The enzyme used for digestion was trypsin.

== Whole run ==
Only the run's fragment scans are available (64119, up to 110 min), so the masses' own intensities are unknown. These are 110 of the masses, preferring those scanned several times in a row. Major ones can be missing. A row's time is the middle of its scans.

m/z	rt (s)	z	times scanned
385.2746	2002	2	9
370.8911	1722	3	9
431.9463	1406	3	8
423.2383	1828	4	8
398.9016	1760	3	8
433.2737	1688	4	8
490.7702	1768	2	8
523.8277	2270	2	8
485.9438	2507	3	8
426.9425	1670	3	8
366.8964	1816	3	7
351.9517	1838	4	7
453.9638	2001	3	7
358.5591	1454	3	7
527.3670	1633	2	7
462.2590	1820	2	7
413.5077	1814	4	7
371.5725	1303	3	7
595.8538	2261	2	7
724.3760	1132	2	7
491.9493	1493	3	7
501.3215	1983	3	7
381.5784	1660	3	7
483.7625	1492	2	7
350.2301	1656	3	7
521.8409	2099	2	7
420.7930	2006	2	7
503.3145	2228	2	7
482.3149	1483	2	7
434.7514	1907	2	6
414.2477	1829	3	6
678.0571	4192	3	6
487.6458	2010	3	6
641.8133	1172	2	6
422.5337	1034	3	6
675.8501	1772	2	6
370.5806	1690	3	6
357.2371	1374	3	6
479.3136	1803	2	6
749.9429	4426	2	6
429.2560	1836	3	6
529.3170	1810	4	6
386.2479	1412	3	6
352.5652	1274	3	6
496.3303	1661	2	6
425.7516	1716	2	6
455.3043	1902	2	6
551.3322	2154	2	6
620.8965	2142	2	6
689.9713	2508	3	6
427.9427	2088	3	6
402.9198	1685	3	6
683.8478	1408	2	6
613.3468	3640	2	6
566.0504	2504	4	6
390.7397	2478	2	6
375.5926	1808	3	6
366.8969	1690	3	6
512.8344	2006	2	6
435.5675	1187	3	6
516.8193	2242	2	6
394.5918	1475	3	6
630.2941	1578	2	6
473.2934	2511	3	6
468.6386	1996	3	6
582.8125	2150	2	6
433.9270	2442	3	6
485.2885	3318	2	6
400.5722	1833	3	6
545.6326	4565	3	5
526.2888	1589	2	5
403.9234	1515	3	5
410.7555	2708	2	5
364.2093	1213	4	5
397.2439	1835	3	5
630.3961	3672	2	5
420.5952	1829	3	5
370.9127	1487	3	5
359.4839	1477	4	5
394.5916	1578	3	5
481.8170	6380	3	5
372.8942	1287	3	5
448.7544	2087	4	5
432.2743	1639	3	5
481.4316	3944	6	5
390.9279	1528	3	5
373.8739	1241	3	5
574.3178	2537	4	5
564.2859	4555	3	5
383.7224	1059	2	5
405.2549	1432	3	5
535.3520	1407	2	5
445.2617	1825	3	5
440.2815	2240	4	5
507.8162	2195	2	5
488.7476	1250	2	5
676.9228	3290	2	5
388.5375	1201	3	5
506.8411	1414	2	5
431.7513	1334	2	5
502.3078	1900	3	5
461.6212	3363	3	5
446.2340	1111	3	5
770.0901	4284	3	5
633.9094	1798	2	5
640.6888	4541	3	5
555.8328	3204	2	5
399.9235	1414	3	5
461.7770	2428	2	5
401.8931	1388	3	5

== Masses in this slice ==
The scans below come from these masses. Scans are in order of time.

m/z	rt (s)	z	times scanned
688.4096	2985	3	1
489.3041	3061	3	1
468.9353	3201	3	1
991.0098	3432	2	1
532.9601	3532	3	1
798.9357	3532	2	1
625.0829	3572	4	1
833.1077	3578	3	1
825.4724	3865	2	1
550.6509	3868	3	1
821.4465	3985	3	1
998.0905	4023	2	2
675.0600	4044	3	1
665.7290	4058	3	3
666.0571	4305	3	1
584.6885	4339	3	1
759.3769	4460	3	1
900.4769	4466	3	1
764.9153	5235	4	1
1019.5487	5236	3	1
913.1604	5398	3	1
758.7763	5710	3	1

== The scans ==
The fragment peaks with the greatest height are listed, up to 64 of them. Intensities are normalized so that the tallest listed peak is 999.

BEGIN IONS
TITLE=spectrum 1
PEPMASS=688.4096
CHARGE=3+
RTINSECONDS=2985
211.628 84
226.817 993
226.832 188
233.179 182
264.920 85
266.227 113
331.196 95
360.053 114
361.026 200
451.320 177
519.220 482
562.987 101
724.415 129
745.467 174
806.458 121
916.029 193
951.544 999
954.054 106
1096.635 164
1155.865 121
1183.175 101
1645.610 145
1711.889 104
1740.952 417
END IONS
Top candidate: no peptide assigned

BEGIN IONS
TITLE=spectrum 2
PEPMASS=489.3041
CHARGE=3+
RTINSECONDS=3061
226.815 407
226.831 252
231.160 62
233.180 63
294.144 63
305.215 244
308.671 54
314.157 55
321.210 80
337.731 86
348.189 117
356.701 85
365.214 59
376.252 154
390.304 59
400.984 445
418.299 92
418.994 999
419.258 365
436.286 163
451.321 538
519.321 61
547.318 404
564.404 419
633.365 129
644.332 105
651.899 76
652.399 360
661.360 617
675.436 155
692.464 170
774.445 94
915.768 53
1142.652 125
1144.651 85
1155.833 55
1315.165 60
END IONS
Top candidate: [TMTpro]-NQNIQLK[TMTpro]
Reliability: confident
Fragment matches: 661.36 = b3, 451.32 = y1, 564.40 = y2, 547.32 = b2, 419.26 = b1, 305.22 = cleaved tag, 692.46 = y3, 675.44 = y3-NH3, 633.37 = a3, 644.33 = b3-NH3, 774.45 = b4, 519.32 = a2

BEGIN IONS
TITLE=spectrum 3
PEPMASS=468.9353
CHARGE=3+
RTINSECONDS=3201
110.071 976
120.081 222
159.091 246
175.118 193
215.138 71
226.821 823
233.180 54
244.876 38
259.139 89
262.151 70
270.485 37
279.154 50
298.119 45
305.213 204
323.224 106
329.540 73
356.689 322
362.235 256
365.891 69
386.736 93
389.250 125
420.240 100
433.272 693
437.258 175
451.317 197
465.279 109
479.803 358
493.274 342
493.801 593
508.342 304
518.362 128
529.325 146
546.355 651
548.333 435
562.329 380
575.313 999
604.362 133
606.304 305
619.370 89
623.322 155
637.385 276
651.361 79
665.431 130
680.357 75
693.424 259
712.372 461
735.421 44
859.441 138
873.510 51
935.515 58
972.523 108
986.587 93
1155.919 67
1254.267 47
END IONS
Top candidate: [TMTpro]-QLFHGELTR
Reliability: confident
Fragment matches: 575.31 = y5, 110.07 = imm. H, 433.27 = b1, 546.36 = b2, 712.37 = y6, 356.69 = y6^2, 693.42 = b3, 120.08 = imm. F, 305.21 = cleaved tag, 175.12 = y1, 529.33 = b2-NH3, 859.44 = y7, 665.43 = a3, 518.36 = a2, 389.25 = y3, 972.52 = y8, 259.14 = y2-NH3, 215.14 = internal-LT, 279.15 = y5-H2O^2

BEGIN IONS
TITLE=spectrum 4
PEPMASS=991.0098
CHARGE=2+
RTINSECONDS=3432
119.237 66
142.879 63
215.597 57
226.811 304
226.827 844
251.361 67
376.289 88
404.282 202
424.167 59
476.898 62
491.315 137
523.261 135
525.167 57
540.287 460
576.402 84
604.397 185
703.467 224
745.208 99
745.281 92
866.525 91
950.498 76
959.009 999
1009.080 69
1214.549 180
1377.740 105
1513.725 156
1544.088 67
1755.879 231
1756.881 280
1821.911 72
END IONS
Top candidate: [TMTpro]-VSLVYGQM[Oxidation]NEPPGNR
Reliability: fairly confident
Fragment matches: 959.01 = prec-CH4SO^2, 540.29 = y5, 703.47 = b4, 404.28 = b1, 604.40 = b3, 1214.55 = y11-CH4SO, 491.32 = b2, 523.26 = y5-NH3, 866.53 = b5, 376.29 = a1, 576.40 = a3

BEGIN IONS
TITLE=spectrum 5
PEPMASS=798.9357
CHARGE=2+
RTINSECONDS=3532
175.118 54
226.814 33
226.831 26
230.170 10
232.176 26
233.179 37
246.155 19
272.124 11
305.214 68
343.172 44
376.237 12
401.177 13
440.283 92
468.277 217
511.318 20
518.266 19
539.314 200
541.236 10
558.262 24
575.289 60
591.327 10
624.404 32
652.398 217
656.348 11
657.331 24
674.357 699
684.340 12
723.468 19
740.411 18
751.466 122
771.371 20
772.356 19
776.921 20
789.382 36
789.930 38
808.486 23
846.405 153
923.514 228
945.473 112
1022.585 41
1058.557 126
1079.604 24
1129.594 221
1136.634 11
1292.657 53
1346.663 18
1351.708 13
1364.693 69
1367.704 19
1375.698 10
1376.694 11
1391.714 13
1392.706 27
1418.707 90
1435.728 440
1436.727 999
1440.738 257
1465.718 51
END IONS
Top candidate: [TMTpro]-YALVGDVGGTNAR
Reliability: confident
Fragment matches: 674.36 = y7, 923.51 = b6, 1129.59 = y12, 652.40 = b3, 468.28 = b1, 539.31 = b2, 846.41 = y9, 1058.56 = y11, 751.47 = b4, 945.47 = y10, 440.28 = a1, 305.21 = cleaved tag, 575.29 = y6, 175.12 = y1, 343.17 = y3-NH3, 1022.59 = b7, 789.93 = prec-H2O^2, 789.38 = y8, 624.40 = a3, 558.26 = y6-NH3, 1079.60 = b8, 657.33 = y7-NH3, 808.49 = b5, 511.32 = a2, 771.37 = y8-H2O, 772.36 = y8-NH3, 518.27 = y5, 246.16 = y2, 723.47 = a4, 1351.71 = b11, 656.35 = y7-H2O, 272.12 = internal-VGD, 1136.63 = b9

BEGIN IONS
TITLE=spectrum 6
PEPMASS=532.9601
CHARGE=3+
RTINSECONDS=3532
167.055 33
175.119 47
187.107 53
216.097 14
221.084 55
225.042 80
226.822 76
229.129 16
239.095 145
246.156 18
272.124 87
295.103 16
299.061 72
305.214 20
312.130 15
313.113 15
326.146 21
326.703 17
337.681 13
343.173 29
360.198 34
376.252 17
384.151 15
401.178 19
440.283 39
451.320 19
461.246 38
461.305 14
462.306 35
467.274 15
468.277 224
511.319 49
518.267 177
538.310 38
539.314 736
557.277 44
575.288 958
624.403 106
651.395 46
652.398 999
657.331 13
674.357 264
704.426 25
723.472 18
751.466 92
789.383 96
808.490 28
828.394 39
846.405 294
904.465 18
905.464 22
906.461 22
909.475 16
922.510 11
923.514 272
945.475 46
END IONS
The same neutral mass as scan 5, in a different charge state and at about the same time. Recurring here: scan 5's y1, y2, y5, y6, y7, y8, y9 and y10.
Top candidate: [TMTpro]-YALVGDVGGTNAR
Reliability: confident
Fragment matches: 652.40 = b3, 575.29 = y6, 539.31 = b2, 846.41 = y9, 923.51 = b6, 674.36 = y7, 468.28 = b1, 518.27 = y5, 624.40 = a3, 789.38 = y8, 751.47 = b4, 272.12 = internal-VGD, 511.32 = a2, 175.12 = y1, 945.48 = y10, 557.28 = y6-H2O, 828.39 = y9-H2O, 440.28 = a1, 461.25 = y4, 360.20 = y3, 343.17 = y3-NH3, 808.49 = b5, 305.21 = cleaved tag, 723.47 = a4, 246.16 = y2, 229.13 = y2-NH3, 216.10 = internal-TN, 657.33 = y7-NH3, 337.68 = y7^2

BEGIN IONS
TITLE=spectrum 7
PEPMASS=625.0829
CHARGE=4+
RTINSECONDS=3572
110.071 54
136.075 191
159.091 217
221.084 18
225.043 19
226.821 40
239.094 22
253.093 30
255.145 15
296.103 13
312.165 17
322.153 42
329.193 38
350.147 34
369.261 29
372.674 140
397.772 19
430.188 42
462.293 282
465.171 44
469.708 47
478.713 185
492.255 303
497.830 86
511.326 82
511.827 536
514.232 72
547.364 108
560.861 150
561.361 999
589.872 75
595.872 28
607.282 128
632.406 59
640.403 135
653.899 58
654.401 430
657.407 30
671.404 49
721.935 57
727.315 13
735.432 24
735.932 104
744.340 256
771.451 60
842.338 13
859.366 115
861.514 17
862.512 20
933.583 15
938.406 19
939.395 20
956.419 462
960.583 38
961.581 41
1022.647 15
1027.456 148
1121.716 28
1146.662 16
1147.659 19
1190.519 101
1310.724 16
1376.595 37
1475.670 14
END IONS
Top candidate: [TMTpro]-K[TMTpro]GEVVWYAPDHDYGPR
Reliability: confident
Fragment matches: 561.36 = b5^2, 511.83 = b4^2, 956.42 = y8, 654.40 = b6^2, 492.26 = y4, 462.29 = b3^2, 744.34 = y6, 159.09 = imm. W, 136.08 = imm. Y, 478.71 = y8^2, 1027.46 = y9, 372.67 = y6^2, 607.28 = y5, 859.37 = y7, 735.93 = b7^2, 1190.52 = y10, 514.23 = y9^2, 771.45 = b8^2, 110.07 = imm. H, 469.71 = y8-H2O^2, 465.17 = internal-PDHD, 430.19 = y7^2, 322.15 = internal-WY-CO, 329.19 = y3, 1376.60 = y11, 350.15 = internal-WY, 253.09 = internal-DH, 369.26 = b1^2, 1121.72 = b5, 939.40 = y8-NH3, 397.77 = b2^2, 938.41 = y8-H2O, 312.17 = y3-NH3, 1022.65 = b4, 255.15 = y2-NH3, 1475.67 = y12, 727.32 = y6-NH3, 842.34 = y7-NH3

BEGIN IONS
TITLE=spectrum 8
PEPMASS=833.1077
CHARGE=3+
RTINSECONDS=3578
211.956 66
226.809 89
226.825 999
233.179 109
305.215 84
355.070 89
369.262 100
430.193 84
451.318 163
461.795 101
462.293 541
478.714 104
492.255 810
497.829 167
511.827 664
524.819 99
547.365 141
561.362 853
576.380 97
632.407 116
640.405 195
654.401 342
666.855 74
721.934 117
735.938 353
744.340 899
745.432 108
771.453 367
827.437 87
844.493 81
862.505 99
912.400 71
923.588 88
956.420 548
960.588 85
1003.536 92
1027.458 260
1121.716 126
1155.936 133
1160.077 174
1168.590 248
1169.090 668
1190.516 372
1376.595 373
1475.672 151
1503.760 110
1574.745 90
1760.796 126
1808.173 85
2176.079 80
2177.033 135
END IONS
The same neutral mass as scan 7, in a different charge state and at about the same time. The peaks in common include scan 7's y4, y6, y8, y8^2, y9, y10, y11 and y12.
Top candidate: [TMTpro]-K[TMTpro]GEVVWYAPDHDYGPR
Reliability: confident
Fragment matches: 744.34 = y6, 561.36 = b5^2, 492.26 = y4, 511.83 = b4^2, 956.42 = y8, 462.29 = b3^2, 1376.60 = y11, 1190.52 = y10, 771.45 = b8^2, 735.94 = b7^2, 654.40 = b6^2, 1027.46 = y9, 1475.67 = y12, 1121.72 = b5, 1760.80 = y15, 478.71 = y8^2, 369.26 = b1^2, 1003.54 = b12^2, 1574.75 = y13, 923.59 = b3, 827.44 = prec-NH3^3, 305.22 = cleaved tag

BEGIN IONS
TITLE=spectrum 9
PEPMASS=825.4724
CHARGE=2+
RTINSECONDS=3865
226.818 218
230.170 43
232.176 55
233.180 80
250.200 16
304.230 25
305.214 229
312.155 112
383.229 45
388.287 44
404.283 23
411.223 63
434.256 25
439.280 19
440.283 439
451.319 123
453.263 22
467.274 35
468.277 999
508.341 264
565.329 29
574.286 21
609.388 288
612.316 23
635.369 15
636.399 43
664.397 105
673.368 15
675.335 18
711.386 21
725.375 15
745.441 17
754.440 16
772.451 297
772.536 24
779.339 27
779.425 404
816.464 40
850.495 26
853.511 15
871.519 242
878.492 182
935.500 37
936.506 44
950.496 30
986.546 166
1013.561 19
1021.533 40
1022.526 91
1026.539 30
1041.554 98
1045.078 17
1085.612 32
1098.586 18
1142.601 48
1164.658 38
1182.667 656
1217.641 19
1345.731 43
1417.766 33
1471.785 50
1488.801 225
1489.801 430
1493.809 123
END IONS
Top candidate: [TMTpro]-YPVDVYTGK[TMTpro]
Reliability: confident
Fragment matches: 468.28 = b1, 1182.67 = y8, 440.28 = a1, 779.43 = b4, 772.45 = y4, 609.39 = y3, 508.34 = y2, 871.52 = y5, 305.21 = cleaved tag, 878.49 = b5, 986.55 = y6, 451.32 = y1, 312.16 = internal-PVD, 664.40 = b3, 1041.55 = b6, 411.22 = internal-PVDV, 1142.60 = b7, 636.40 = a3, 816.46 = prec-H2O^2, 1164.66 = y8-H2O, 1085.61 = y7, 565.33 = b2, 850.50 = a5, 574.29 = internal-PVDVY, 1013.56 = a6, 675.34 = internal-PVDVYT, 754.44 = y4-H2O, 853.51 = y5-H2O

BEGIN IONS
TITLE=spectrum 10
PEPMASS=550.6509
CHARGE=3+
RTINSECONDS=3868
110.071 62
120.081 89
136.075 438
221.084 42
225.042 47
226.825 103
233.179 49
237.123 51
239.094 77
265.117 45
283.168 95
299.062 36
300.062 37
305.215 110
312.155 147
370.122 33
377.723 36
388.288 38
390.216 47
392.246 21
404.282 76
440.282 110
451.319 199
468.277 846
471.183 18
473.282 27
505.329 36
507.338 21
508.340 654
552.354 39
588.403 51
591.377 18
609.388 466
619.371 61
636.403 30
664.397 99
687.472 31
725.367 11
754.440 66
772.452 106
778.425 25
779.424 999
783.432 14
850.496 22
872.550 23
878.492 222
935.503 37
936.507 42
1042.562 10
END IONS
The same neutral mass as scan 9, at another charge and at about the same time. The peaks in common include that scan's b1, b3, b4, b5, y1, y2, y3 and y4.
Top candidate: [TMTpro]-YPVDVYTGK[TMTpro]
Reliability: confident
Fragment matches: 779.42 = b4, 468.28 = b1, 508.34 = y2, 609.39 = y3, 136.08 = imm. Y, 878.49 = b5, 451.32 = y1, 312.16 = internal-PVD, 305.22 = cleaved tag, 440.28 = a1, 772.45 = y4, 664.40 = b3, 754.44 = y4-H2O, 237.12 = internal-YT-CO, 265.12 = internal-YT, 377.72 = y4-H2O^2, 636.40 = a3, 850.50 = a5, 591.38 = y3-H2O

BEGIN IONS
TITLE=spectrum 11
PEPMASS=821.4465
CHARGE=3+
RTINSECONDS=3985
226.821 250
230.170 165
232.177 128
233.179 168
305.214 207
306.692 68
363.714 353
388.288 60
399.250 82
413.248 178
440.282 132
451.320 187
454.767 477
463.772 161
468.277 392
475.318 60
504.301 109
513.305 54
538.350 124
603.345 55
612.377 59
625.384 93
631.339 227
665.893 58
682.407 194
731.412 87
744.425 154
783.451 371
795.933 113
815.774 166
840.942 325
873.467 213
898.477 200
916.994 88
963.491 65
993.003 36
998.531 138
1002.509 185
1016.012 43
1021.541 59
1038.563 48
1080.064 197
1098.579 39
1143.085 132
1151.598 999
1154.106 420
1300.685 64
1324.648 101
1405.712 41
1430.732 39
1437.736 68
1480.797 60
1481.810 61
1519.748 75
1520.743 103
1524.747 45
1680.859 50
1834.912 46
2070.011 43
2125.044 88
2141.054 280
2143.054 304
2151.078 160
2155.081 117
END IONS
Top candidate: [TMTpro]-LGHNVTVISESGINTYAQVR
Reliability: fairly confident
Fragment matches: 454.77 = b6-H2O^2, 363.71 = b4^2, 305.21 = cleaved tag, 413.25 = b5^2, 815.77 = prec-NH3^3, 463.77 = b6^2, 504.30 = b7-H2O^2, 1324.65 = y12, 306.69 = b3^2, 1437.74 = y13, 1481.81 = b12-H2O 13C, 475.32 = b2, 1480.80 = b12-H2O, 1021.54 = y9, 612.38 = b3, 513.31 = b7^2

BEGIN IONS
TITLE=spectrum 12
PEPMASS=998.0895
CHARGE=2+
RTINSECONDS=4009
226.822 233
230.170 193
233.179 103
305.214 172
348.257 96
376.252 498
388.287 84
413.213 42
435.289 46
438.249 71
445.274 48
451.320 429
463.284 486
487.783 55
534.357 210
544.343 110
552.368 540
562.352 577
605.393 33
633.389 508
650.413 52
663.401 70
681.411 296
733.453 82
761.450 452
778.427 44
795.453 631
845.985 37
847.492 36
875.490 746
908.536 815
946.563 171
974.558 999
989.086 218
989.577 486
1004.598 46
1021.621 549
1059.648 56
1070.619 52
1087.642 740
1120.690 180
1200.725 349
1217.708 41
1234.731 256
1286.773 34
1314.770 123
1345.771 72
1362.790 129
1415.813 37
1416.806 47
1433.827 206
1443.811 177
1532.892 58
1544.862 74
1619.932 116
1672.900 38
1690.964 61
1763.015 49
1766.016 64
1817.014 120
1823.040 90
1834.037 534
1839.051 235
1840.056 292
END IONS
Top candidate: [TMTpro]-ASVAQNVILNETK[TMTpro]
Reliability: confident
Fragment matches: 974.56 = b7, 908.54 = y5, 875.49 = b6, 1087.64 = b8, 795.45 = y4, 562.35 = b3, 1021.62 = y6, 552.37 = y2, 633.39 = b4, 376.25 = b1, 989.58 = prec-NH3^2, 463.28 = b2, 761.45 = b5, 451.32 = y1, 1200.73 = b9, 681.41 = y3, 1234.73 = y8, 989.09 = prec-H2O^2, 534.36 = a3, 1433.83 = y10, 1120.69 = y7, 1443.81 = b11, 305.21 = cleaved tag, 946.56 = a7, 1362.79 = y9, 1314.77 = b10, 1619.93 = y12, 544.34 = b3-H2O, 348.26 = a1, 733.45 = a5, 1544.86 = b12, 1345.77 = y9-NH3, 663.40 = y3-H2O, 1532.89 = y11, 1059.65 = a8, 1070.62 = b8-NH3, 445.27 = b2-H2O, 1416.81 = y10-NH3, 435.29 = a2, 1004.60 = y6-NH3, 778.43 = y4-NH3, 413.21 = internal-VAQN, 1217.71 = y8-NH3, 1415.81 = y10-H2O, 847.49 = a6, 1286.77 = a10, 605.39 = a4

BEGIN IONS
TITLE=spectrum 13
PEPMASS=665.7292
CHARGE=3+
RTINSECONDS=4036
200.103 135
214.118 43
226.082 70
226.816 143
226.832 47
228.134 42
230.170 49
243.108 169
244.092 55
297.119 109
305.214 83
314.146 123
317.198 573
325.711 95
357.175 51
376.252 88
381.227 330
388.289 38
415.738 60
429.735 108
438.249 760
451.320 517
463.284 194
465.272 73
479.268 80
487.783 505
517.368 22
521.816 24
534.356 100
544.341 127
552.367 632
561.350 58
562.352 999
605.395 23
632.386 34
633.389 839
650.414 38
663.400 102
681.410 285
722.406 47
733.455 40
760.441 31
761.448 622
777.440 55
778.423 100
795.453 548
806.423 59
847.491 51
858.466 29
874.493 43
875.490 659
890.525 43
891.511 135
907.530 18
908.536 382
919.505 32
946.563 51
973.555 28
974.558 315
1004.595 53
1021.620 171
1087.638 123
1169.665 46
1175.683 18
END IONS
The same neutral mass as scan 12, in a different charge state and at about the same time. The peaks in common include that scan's b7, b8, y1, y2, y3, y4, y5 and y6.
Top candidate: [TMTpro]-ASVAQNVILNETK[TMTpro]
Reliability: confident
Fragment matches: 562.35 = b3, 633.39 = b4, 875.49 = b6, 552.37 = y2, 761.45 = b5, 795.45 = y4, 451.32 = y1, 908.54 = y5, 974.56 = b7, 681.41 = y3, 463.28 = b2, 1021.62 = y6, 243.11 = internal-QN, 891.51 = y5-NH3, 200.10 = internal-AQ, 544.34 = b3-H2O, 1087.64 = b8, 314.15 = internal-AQN, 663.40 = y3-H2O, 778.42 = y4-NH3, 534.36 = a3, 376.25 = b1, 305.21 = cleaved tag, 226.08 = internal-NE-H2O, 777.44 = y4-H2O, 244.09 = internal-NE, 1004.60 = y6-NH3, 847.49 = a6, 357.18 = internal-LNE, 946.56 = a7, 890.53 = y5-H2O, 214.12 = internal-NV, 228.13 = internal-LN, 733.46 = a5, 858.47 = b6-NH3, 605.40 = a4

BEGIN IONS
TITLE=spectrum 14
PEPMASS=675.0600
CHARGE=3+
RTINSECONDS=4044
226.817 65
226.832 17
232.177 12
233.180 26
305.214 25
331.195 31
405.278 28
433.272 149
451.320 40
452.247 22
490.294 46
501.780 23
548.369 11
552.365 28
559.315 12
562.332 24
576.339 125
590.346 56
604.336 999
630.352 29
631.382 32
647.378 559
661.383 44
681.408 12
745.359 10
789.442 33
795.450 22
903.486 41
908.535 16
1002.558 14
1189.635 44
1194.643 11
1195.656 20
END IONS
Top candidate: [TMTpro]-AS[Formyl]VAQNVILNETK[TMTpro]
Reliability: tentative
Fragment matches: 590.35 = b3, 661.38 = b4, 903.49 = b6, 451.32 = y1, 789.44 = b5, 552.37 = y2, 305.21 = cleaved tag, 795.45 = y4, 908.54 = y5, 1002.56 = b7, 681.41 = y3

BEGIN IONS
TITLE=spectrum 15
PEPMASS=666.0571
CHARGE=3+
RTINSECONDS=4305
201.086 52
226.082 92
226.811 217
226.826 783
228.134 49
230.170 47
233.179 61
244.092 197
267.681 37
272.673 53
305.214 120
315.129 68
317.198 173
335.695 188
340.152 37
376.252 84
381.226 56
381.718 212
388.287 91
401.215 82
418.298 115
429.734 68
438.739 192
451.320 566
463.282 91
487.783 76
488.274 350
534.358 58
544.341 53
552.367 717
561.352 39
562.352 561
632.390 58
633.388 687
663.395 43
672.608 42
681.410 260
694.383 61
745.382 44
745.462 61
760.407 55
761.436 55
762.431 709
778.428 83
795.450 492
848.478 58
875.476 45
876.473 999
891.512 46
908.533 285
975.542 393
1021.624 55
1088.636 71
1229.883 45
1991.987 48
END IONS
Against scan 13, the neutral mass is about 0.98 Da heavier. Shared peaks include scan 13's b3, b4, y1, y2, y3, y4, y5 and y6. Moved by the same mass: that scan's b5 to 762.43, b6 to 876.47, b7 to 975.54, b8 to 1088.64.
Top candidate: [TMTpro]-ASVAQ[Deamidated]NVILNETK[TMTpro]
Reliability: fairly confident
Fragment matches: 876.47 = b6, 552.37 = y2, 762.43 = b5, 633.39 = b4, 451.32 = y1, 562.35 = b3, 795.45 = y4, 975.54 = b7, 908.53 = y5, 681.41 = y3, 244.09 = internal-Q[Deamidated]N, 305.21 = cleaved tag, 463.28 = b2, 376.25 = b1, 778.43 = y4-NH3, 1088.64 = b8, 315.13 = internal-AQ[Deamidated]N, 534.36 = a3, 848.48 = a6, 1021.62 = y6, 544.34 = b3-H2O, 201.09 = internal-AQ[Deamidated], 228.13 = internal-LN, 891.51 = y5-NH3, 663.40 = y3-H2O, 267.68 = y2-H2O^2

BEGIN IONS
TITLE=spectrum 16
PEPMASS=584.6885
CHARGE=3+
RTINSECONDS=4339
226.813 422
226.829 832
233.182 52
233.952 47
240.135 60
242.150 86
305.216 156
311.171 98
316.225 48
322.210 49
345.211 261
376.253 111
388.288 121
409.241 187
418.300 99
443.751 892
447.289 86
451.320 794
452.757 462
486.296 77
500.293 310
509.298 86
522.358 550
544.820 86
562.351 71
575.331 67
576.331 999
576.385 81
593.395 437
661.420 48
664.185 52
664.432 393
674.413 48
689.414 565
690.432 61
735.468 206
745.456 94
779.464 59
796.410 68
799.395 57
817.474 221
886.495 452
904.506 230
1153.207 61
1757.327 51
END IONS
Top candidate: [TMTpro]-AAELQSLAAAAK[TMTpro]
Reliability: confident
Fragment matches: 576.33 = b3, 451.32 = y1, 689.41 = b4, 522.36 = y2, 886.50 = b6-H2O, 593.40 = y3, 664.43 = y4, 904.51 = b6, 817.47 = b5, 735.47 = y5, 305.22 = cleaved tag, 376.25 = b1, 447.29 = b2, 242.15 = internal-LQ, 661.42 = a4

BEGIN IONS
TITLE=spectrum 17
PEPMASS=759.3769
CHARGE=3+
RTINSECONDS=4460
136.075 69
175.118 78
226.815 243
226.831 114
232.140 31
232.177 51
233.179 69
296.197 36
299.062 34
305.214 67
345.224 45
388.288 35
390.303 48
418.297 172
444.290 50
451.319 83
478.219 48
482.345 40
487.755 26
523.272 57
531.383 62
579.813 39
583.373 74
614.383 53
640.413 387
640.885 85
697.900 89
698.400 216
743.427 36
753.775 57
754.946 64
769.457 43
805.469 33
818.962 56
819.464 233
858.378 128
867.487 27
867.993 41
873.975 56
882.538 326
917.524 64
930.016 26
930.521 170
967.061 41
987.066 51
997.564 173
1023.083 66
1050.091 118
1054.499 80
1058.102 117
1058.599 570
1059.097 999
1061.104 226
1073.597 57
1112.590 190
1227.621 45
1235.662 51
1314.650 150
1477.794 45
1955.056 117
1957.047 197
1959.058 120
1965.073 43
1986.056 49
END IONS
Top candidate: [TMTpro]-MFC[Carbamidomethyl]DPVYASSAEYK[TMTpro]
Reliability: fairly confident
Fragment matches: 858.38 = b4, 451.32 = y1, 1054.50 = b6, 136.08 = imm. Y, 305.21 = cleaved tag, 614.38 = y2, 743.43 = y3
Probably mixed in: [TMTpro]-ILK[TMTpro]SDDDLEPVVIGR, charge 3, m/z 759.78; its peaks: 175.12 = y1, 232.14 = y2, 345.22 = y3, 444.29 = y4, 531.38 = b2, 640.41 = y6, 769.46 = y7, 882.54 = y8, 997.56 = y9, 1112.59 = y10, 1227.62 = y11, 1314.65 = y12

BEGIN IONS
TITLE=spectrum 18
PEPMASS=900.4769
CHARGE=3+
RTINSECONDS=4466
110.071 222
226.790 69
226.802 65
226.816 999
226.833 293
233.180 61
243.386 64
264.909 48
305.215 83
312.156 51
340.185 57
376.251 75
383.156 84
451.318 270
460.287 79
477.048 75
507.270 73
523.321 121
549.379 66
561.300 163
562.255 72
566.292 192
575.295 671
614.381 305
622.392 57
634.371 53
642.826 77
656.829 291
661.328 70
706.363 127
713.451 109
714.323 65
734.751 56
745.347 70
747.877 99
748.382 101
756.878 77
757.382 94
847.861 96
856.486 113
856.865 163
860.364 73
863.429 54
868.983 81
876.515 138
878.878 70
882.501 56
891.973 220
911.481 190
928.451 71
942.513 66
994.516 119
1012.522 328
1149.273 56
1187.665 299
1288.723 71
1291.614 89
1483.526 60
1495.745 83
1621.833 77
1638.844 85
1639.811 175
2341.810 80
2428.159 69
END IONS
Top candidate: [TMTpro]-AFVSSDTHYVTPDVYVYK[TMTpro]
Reliability: confident
Fragment matches: 575.30 = b8^2, 1012.52 = b7, 614.38 = y2, 1187.67 = y7, 656.83 = b9^2, 451.32 = y1, 110.07 = imm. H, 566.29 = b8-H2O^2, 911.48 = b6, 876.52 = y4, 706.36 = b10^2, 523.32 = b2, 994.52 = b7-H2O, 713.45 = y3, 748.38 = b11-H2O^2 13C, 747.88 = b11-H2O^2, 757.38 = b11^2 13C, 305.22 = cleaved tag, 756.88 = b11^2, 376.25 = b1, 1288.72 = y8, 622.39 = b3, 312.16 = internal-PDV

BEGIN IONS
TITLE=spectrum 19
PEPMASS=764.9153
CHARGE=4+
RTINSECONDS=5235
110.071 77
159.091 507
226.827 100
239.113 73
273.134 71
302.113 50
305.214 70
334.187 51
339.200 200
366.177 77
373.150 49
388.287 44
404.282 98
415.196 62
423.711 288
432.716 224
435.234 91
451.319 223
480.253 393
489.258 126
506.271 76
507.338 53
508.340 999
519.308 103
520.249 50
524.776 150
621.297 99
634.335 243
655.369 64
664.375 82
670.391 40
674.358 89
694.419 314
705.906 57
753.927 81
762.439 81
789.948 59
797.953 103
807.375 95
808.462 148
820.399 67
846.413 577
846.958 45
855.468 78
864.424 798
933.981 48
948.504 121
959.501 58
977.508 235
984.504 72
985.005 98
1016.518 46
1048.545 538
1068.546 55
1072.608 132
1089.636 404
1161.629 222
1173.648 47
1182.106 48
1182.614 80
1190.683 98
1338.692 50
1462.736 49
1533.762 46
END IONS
Top candidate: [TMTpro]-VDDETLALWDAPVHTPALNWGK[TMTpro]
Reliability: confident
Fragment matches: 508.34 = y2, 864.42 = b5, 846.41 = b5-H2O, 1048.55 = b7, 159.09 = imm. W, 1089.64 = y7, 694.42 = y3, 634.34 = b3, 977.51 = b6, 451.32 = y1, 1161.63 = b8, 339.20 = y3-NH3^2, 808.46 = y4, 1072.61 = y7-NH3, 948.50 = y14^2, 519.31 = b2, 797.95 = y12^2, 1190.68 = y8, 404.28 = b1, 985.01 = b15^2 13C, 435.23 = internal-PVHT, 664.38 = y9^2, 762.44 = y11^2, 753.93 = y11-NH3^2, 1182.61 = b19^2 13C, 855.47 = y13^2, 110.07 = imm. H, 239.11 = internal-HT, 984.50 = b15^2, 305.21 = cleaved tag, 655.37 = y9-H2O^2, 415.20 = internal-LWD, 959.50 = b6-H2O, 1068.55 = b17^2, 334.19 = internal-PVH, 302.11 = internal-WD, 1462.74 = b10, 373.15 = internal-WDA, 933.98 = b14^2, 1182.11 = b19^2, 1173.65 = y8-NH3, 1533.76 = b11, 846.96 = y13-NH3^2

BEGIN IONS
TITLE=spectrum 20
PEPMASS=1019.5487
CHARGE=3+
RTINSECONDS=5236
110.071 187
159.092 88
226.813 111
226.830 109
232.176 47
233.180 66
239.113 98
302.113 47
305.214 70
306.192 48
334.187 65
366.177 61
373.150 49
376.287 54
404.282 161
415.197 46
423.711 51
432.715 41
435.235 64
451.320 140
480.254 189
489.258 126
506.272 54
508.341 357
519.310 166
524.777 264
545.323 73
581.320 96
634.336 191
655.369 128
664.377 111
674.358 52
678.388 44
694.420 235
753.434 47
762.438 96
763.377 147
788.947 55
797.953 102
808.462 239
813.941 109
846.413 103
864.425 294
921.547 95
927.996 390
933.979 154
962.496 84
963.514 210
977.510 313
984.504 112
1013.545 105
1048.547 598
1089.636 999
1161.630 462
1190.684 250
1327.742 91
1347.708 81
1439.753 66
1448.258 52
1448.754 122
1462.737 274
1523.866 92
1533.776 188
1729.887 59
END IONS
The same neutral mass as scan 19, at another charge and at about the same time. The peaks in common include scan 19's y2, y3, y4, y7, y8, y9^2, y11^2 and y12^2.
Top candidate: [TMTpro]-VDDETLALWDAPVHTPALNWGK[TMTpro]
Reliability: confident
Fragment matches: 1089.64 = y7, 1048.55 = b7, 1161.63 = b8, 508.34 = y2, 977.51 = b6, 864.43 = b5, 1462.74 = b10, 1190.68 = y8, 808.46 = y4, 694.42 = y3, 634.34 = b3, 1533.78 = b11, 110.07 = imm. H, 519.31 = b2, 404.28 = b1, 933.98 = b14^2, 763.38 = b4, 451.32 = y1, 655.37 = y9-H2O^2, 984.50 = b15^2, 664.38 = y9^2, 1013.55 = prec-H2O^3, 846.41 = b5-H2O, 797.95 = y12^2, 239.11 = internal-HT, 762.44 = y11^2, 921.55 = y5, 1523.87 = y11, 1327.74 = y9, 159.09 = imm. W, 1347.71 = b9, 545.32 = y7^2, 305.21 = cleaved tag, 334.19 = internal-PVH, 435.24 = internal-PVHT, 1729.89 = b13, 788.95 = y12-H2O^2, 376.29 = a1, 373.15 = internal-WDA, 302.11 = internal-WD, 753.43 = y11-H2O^2, 415.20 = internal-LWD

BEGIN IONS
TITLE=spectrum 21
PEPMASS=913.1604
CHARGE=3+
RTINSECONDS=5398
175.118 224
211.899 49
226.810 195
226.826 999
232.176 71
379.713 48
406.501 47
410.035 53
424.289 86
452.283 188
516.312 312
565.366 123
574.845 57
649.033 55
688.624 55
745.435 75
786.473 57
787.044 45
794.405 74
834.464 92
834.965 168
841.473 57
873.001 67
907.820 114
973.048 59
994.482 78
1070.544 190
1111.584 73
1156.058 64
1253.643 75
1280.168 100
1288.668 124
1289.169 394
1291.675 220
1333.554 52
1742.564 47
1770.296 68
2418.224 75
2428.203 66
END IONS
Top candidate: [TMTpro]-FIFENDLQK[TMTpro]EAYDILDR
Reliability: confident
Fragment matches: 516.31 = y4, 175.12 = y1, 1070.54 = b6, 452.28 = b1, 834.97 = y11^2 13C, 565.37 = b2, 834.46 = y11^2, 424.29 = a1, 994.48 = y8, 794.41 = y6, 1111.58 = b13^2, 841.47 = b4

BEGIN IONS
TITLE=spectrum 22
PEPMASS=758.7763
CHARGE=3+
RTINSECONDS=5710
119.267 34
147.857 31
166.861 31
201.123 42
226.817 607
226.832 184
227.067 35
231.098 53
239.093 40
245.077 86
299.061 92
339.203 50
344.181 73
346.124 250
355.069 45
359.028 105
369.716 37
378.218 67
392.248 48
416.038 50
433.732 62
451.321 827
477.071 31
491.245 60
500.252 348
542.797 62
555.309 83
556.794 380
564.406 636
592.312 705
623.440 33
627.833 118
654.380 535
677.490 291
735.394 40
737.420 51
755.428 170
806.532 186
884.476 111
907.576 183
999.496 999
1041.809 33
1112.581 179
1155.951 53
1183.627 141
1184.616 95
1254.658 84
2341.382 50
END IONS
Top candidate: [TMTpro]-SYVTEDIAALTELIK[TMTpro]
Reliability: confident
Fragment matches: 999.50 = b6, 451.32 = y1, 564.41 = y2, 654.38 = b3, 677.49 = y3, 346.12 = internal-TED, 806.53 = y4, 907.58 = y5, 1112.58 = b7, 755.43 = b4, 1183.63 = b8, 884.48 = b5, 245.08 = internal-ED, 1254.66 = b9, 555.31 = b2, 344.18 = internal-LTE, 231.10 = internal-TE, 737.42 = b4-H2O, 392.25 = b1, 201.12 = internal-VT, 227.07 = internal-ED-H2O

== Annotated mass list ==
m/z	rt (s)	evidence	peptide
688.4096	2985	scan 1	not assigned
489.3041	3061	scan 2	[TMTpro]-NQNIQLK[TMTpro]
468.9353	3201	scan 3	[TMTpro]-QLFHGELTR
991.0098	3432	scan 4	[TMTpro]-VSLVYGQM[Oxidation]NEPPGNR
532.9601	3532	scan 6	[TMTpro]-YALVGDVGGTNAR
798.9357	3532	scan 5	[TMTpro]-YALVGDVGGTNAR
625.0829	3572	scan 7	[TMTpro]-K[TMTpro]GEVVWYAPDHDYGPR
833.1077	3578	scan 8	[TMTpro]-K[TMTpro]GEVVWYAPDHDYGPR
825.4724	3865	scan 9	[TMTpro]-YPVDVYTGK[TMTpro]
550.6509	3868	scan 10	[TMTpro]-YPVDVYTGK[TMTpro]
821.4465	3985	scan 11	[TMTpro]-LGHNVTVISESGINTYAQVR
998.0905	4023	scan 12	[TMTpro]-ASVAQNVILNETK[TMTpro]
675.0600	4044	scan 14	[TMTpro]-AS[Formyl]VAQNVILNETK[TMTpro] (only a guess)
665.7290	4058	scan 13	[TMTpro]-ASVAQNVILNETK[TMTpro]
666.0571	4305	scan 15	[TMTpro]-ASVAQ[Deamidated]NVILNETK[TMTpro]
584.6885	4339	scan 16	[TMTpro]-AAELQSLAAAAK[TMTpro]
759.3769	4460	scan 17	[TMTpro]-MFC[Carbamidomethyl]DPVYASSAEYK[TMTpro]
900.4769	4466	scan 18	[TMTpro]-AFVSSDTHYVTPDVYVYK[TMTpro]
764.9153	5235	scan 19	[TMTpro]-VDDETLALWDAPVHTPALNWGK[TMTpro]
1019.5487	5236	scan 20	[TMTpro]-VDDETLALWDAPVHTPALNWGK[TMTpro]
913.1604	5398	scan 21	[TMTpro]-FIFENDLQK[TMTpro]EAYDILDR
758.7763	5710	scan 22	[TMTpro]-SYVTEDIAALTELIK[TMTpro]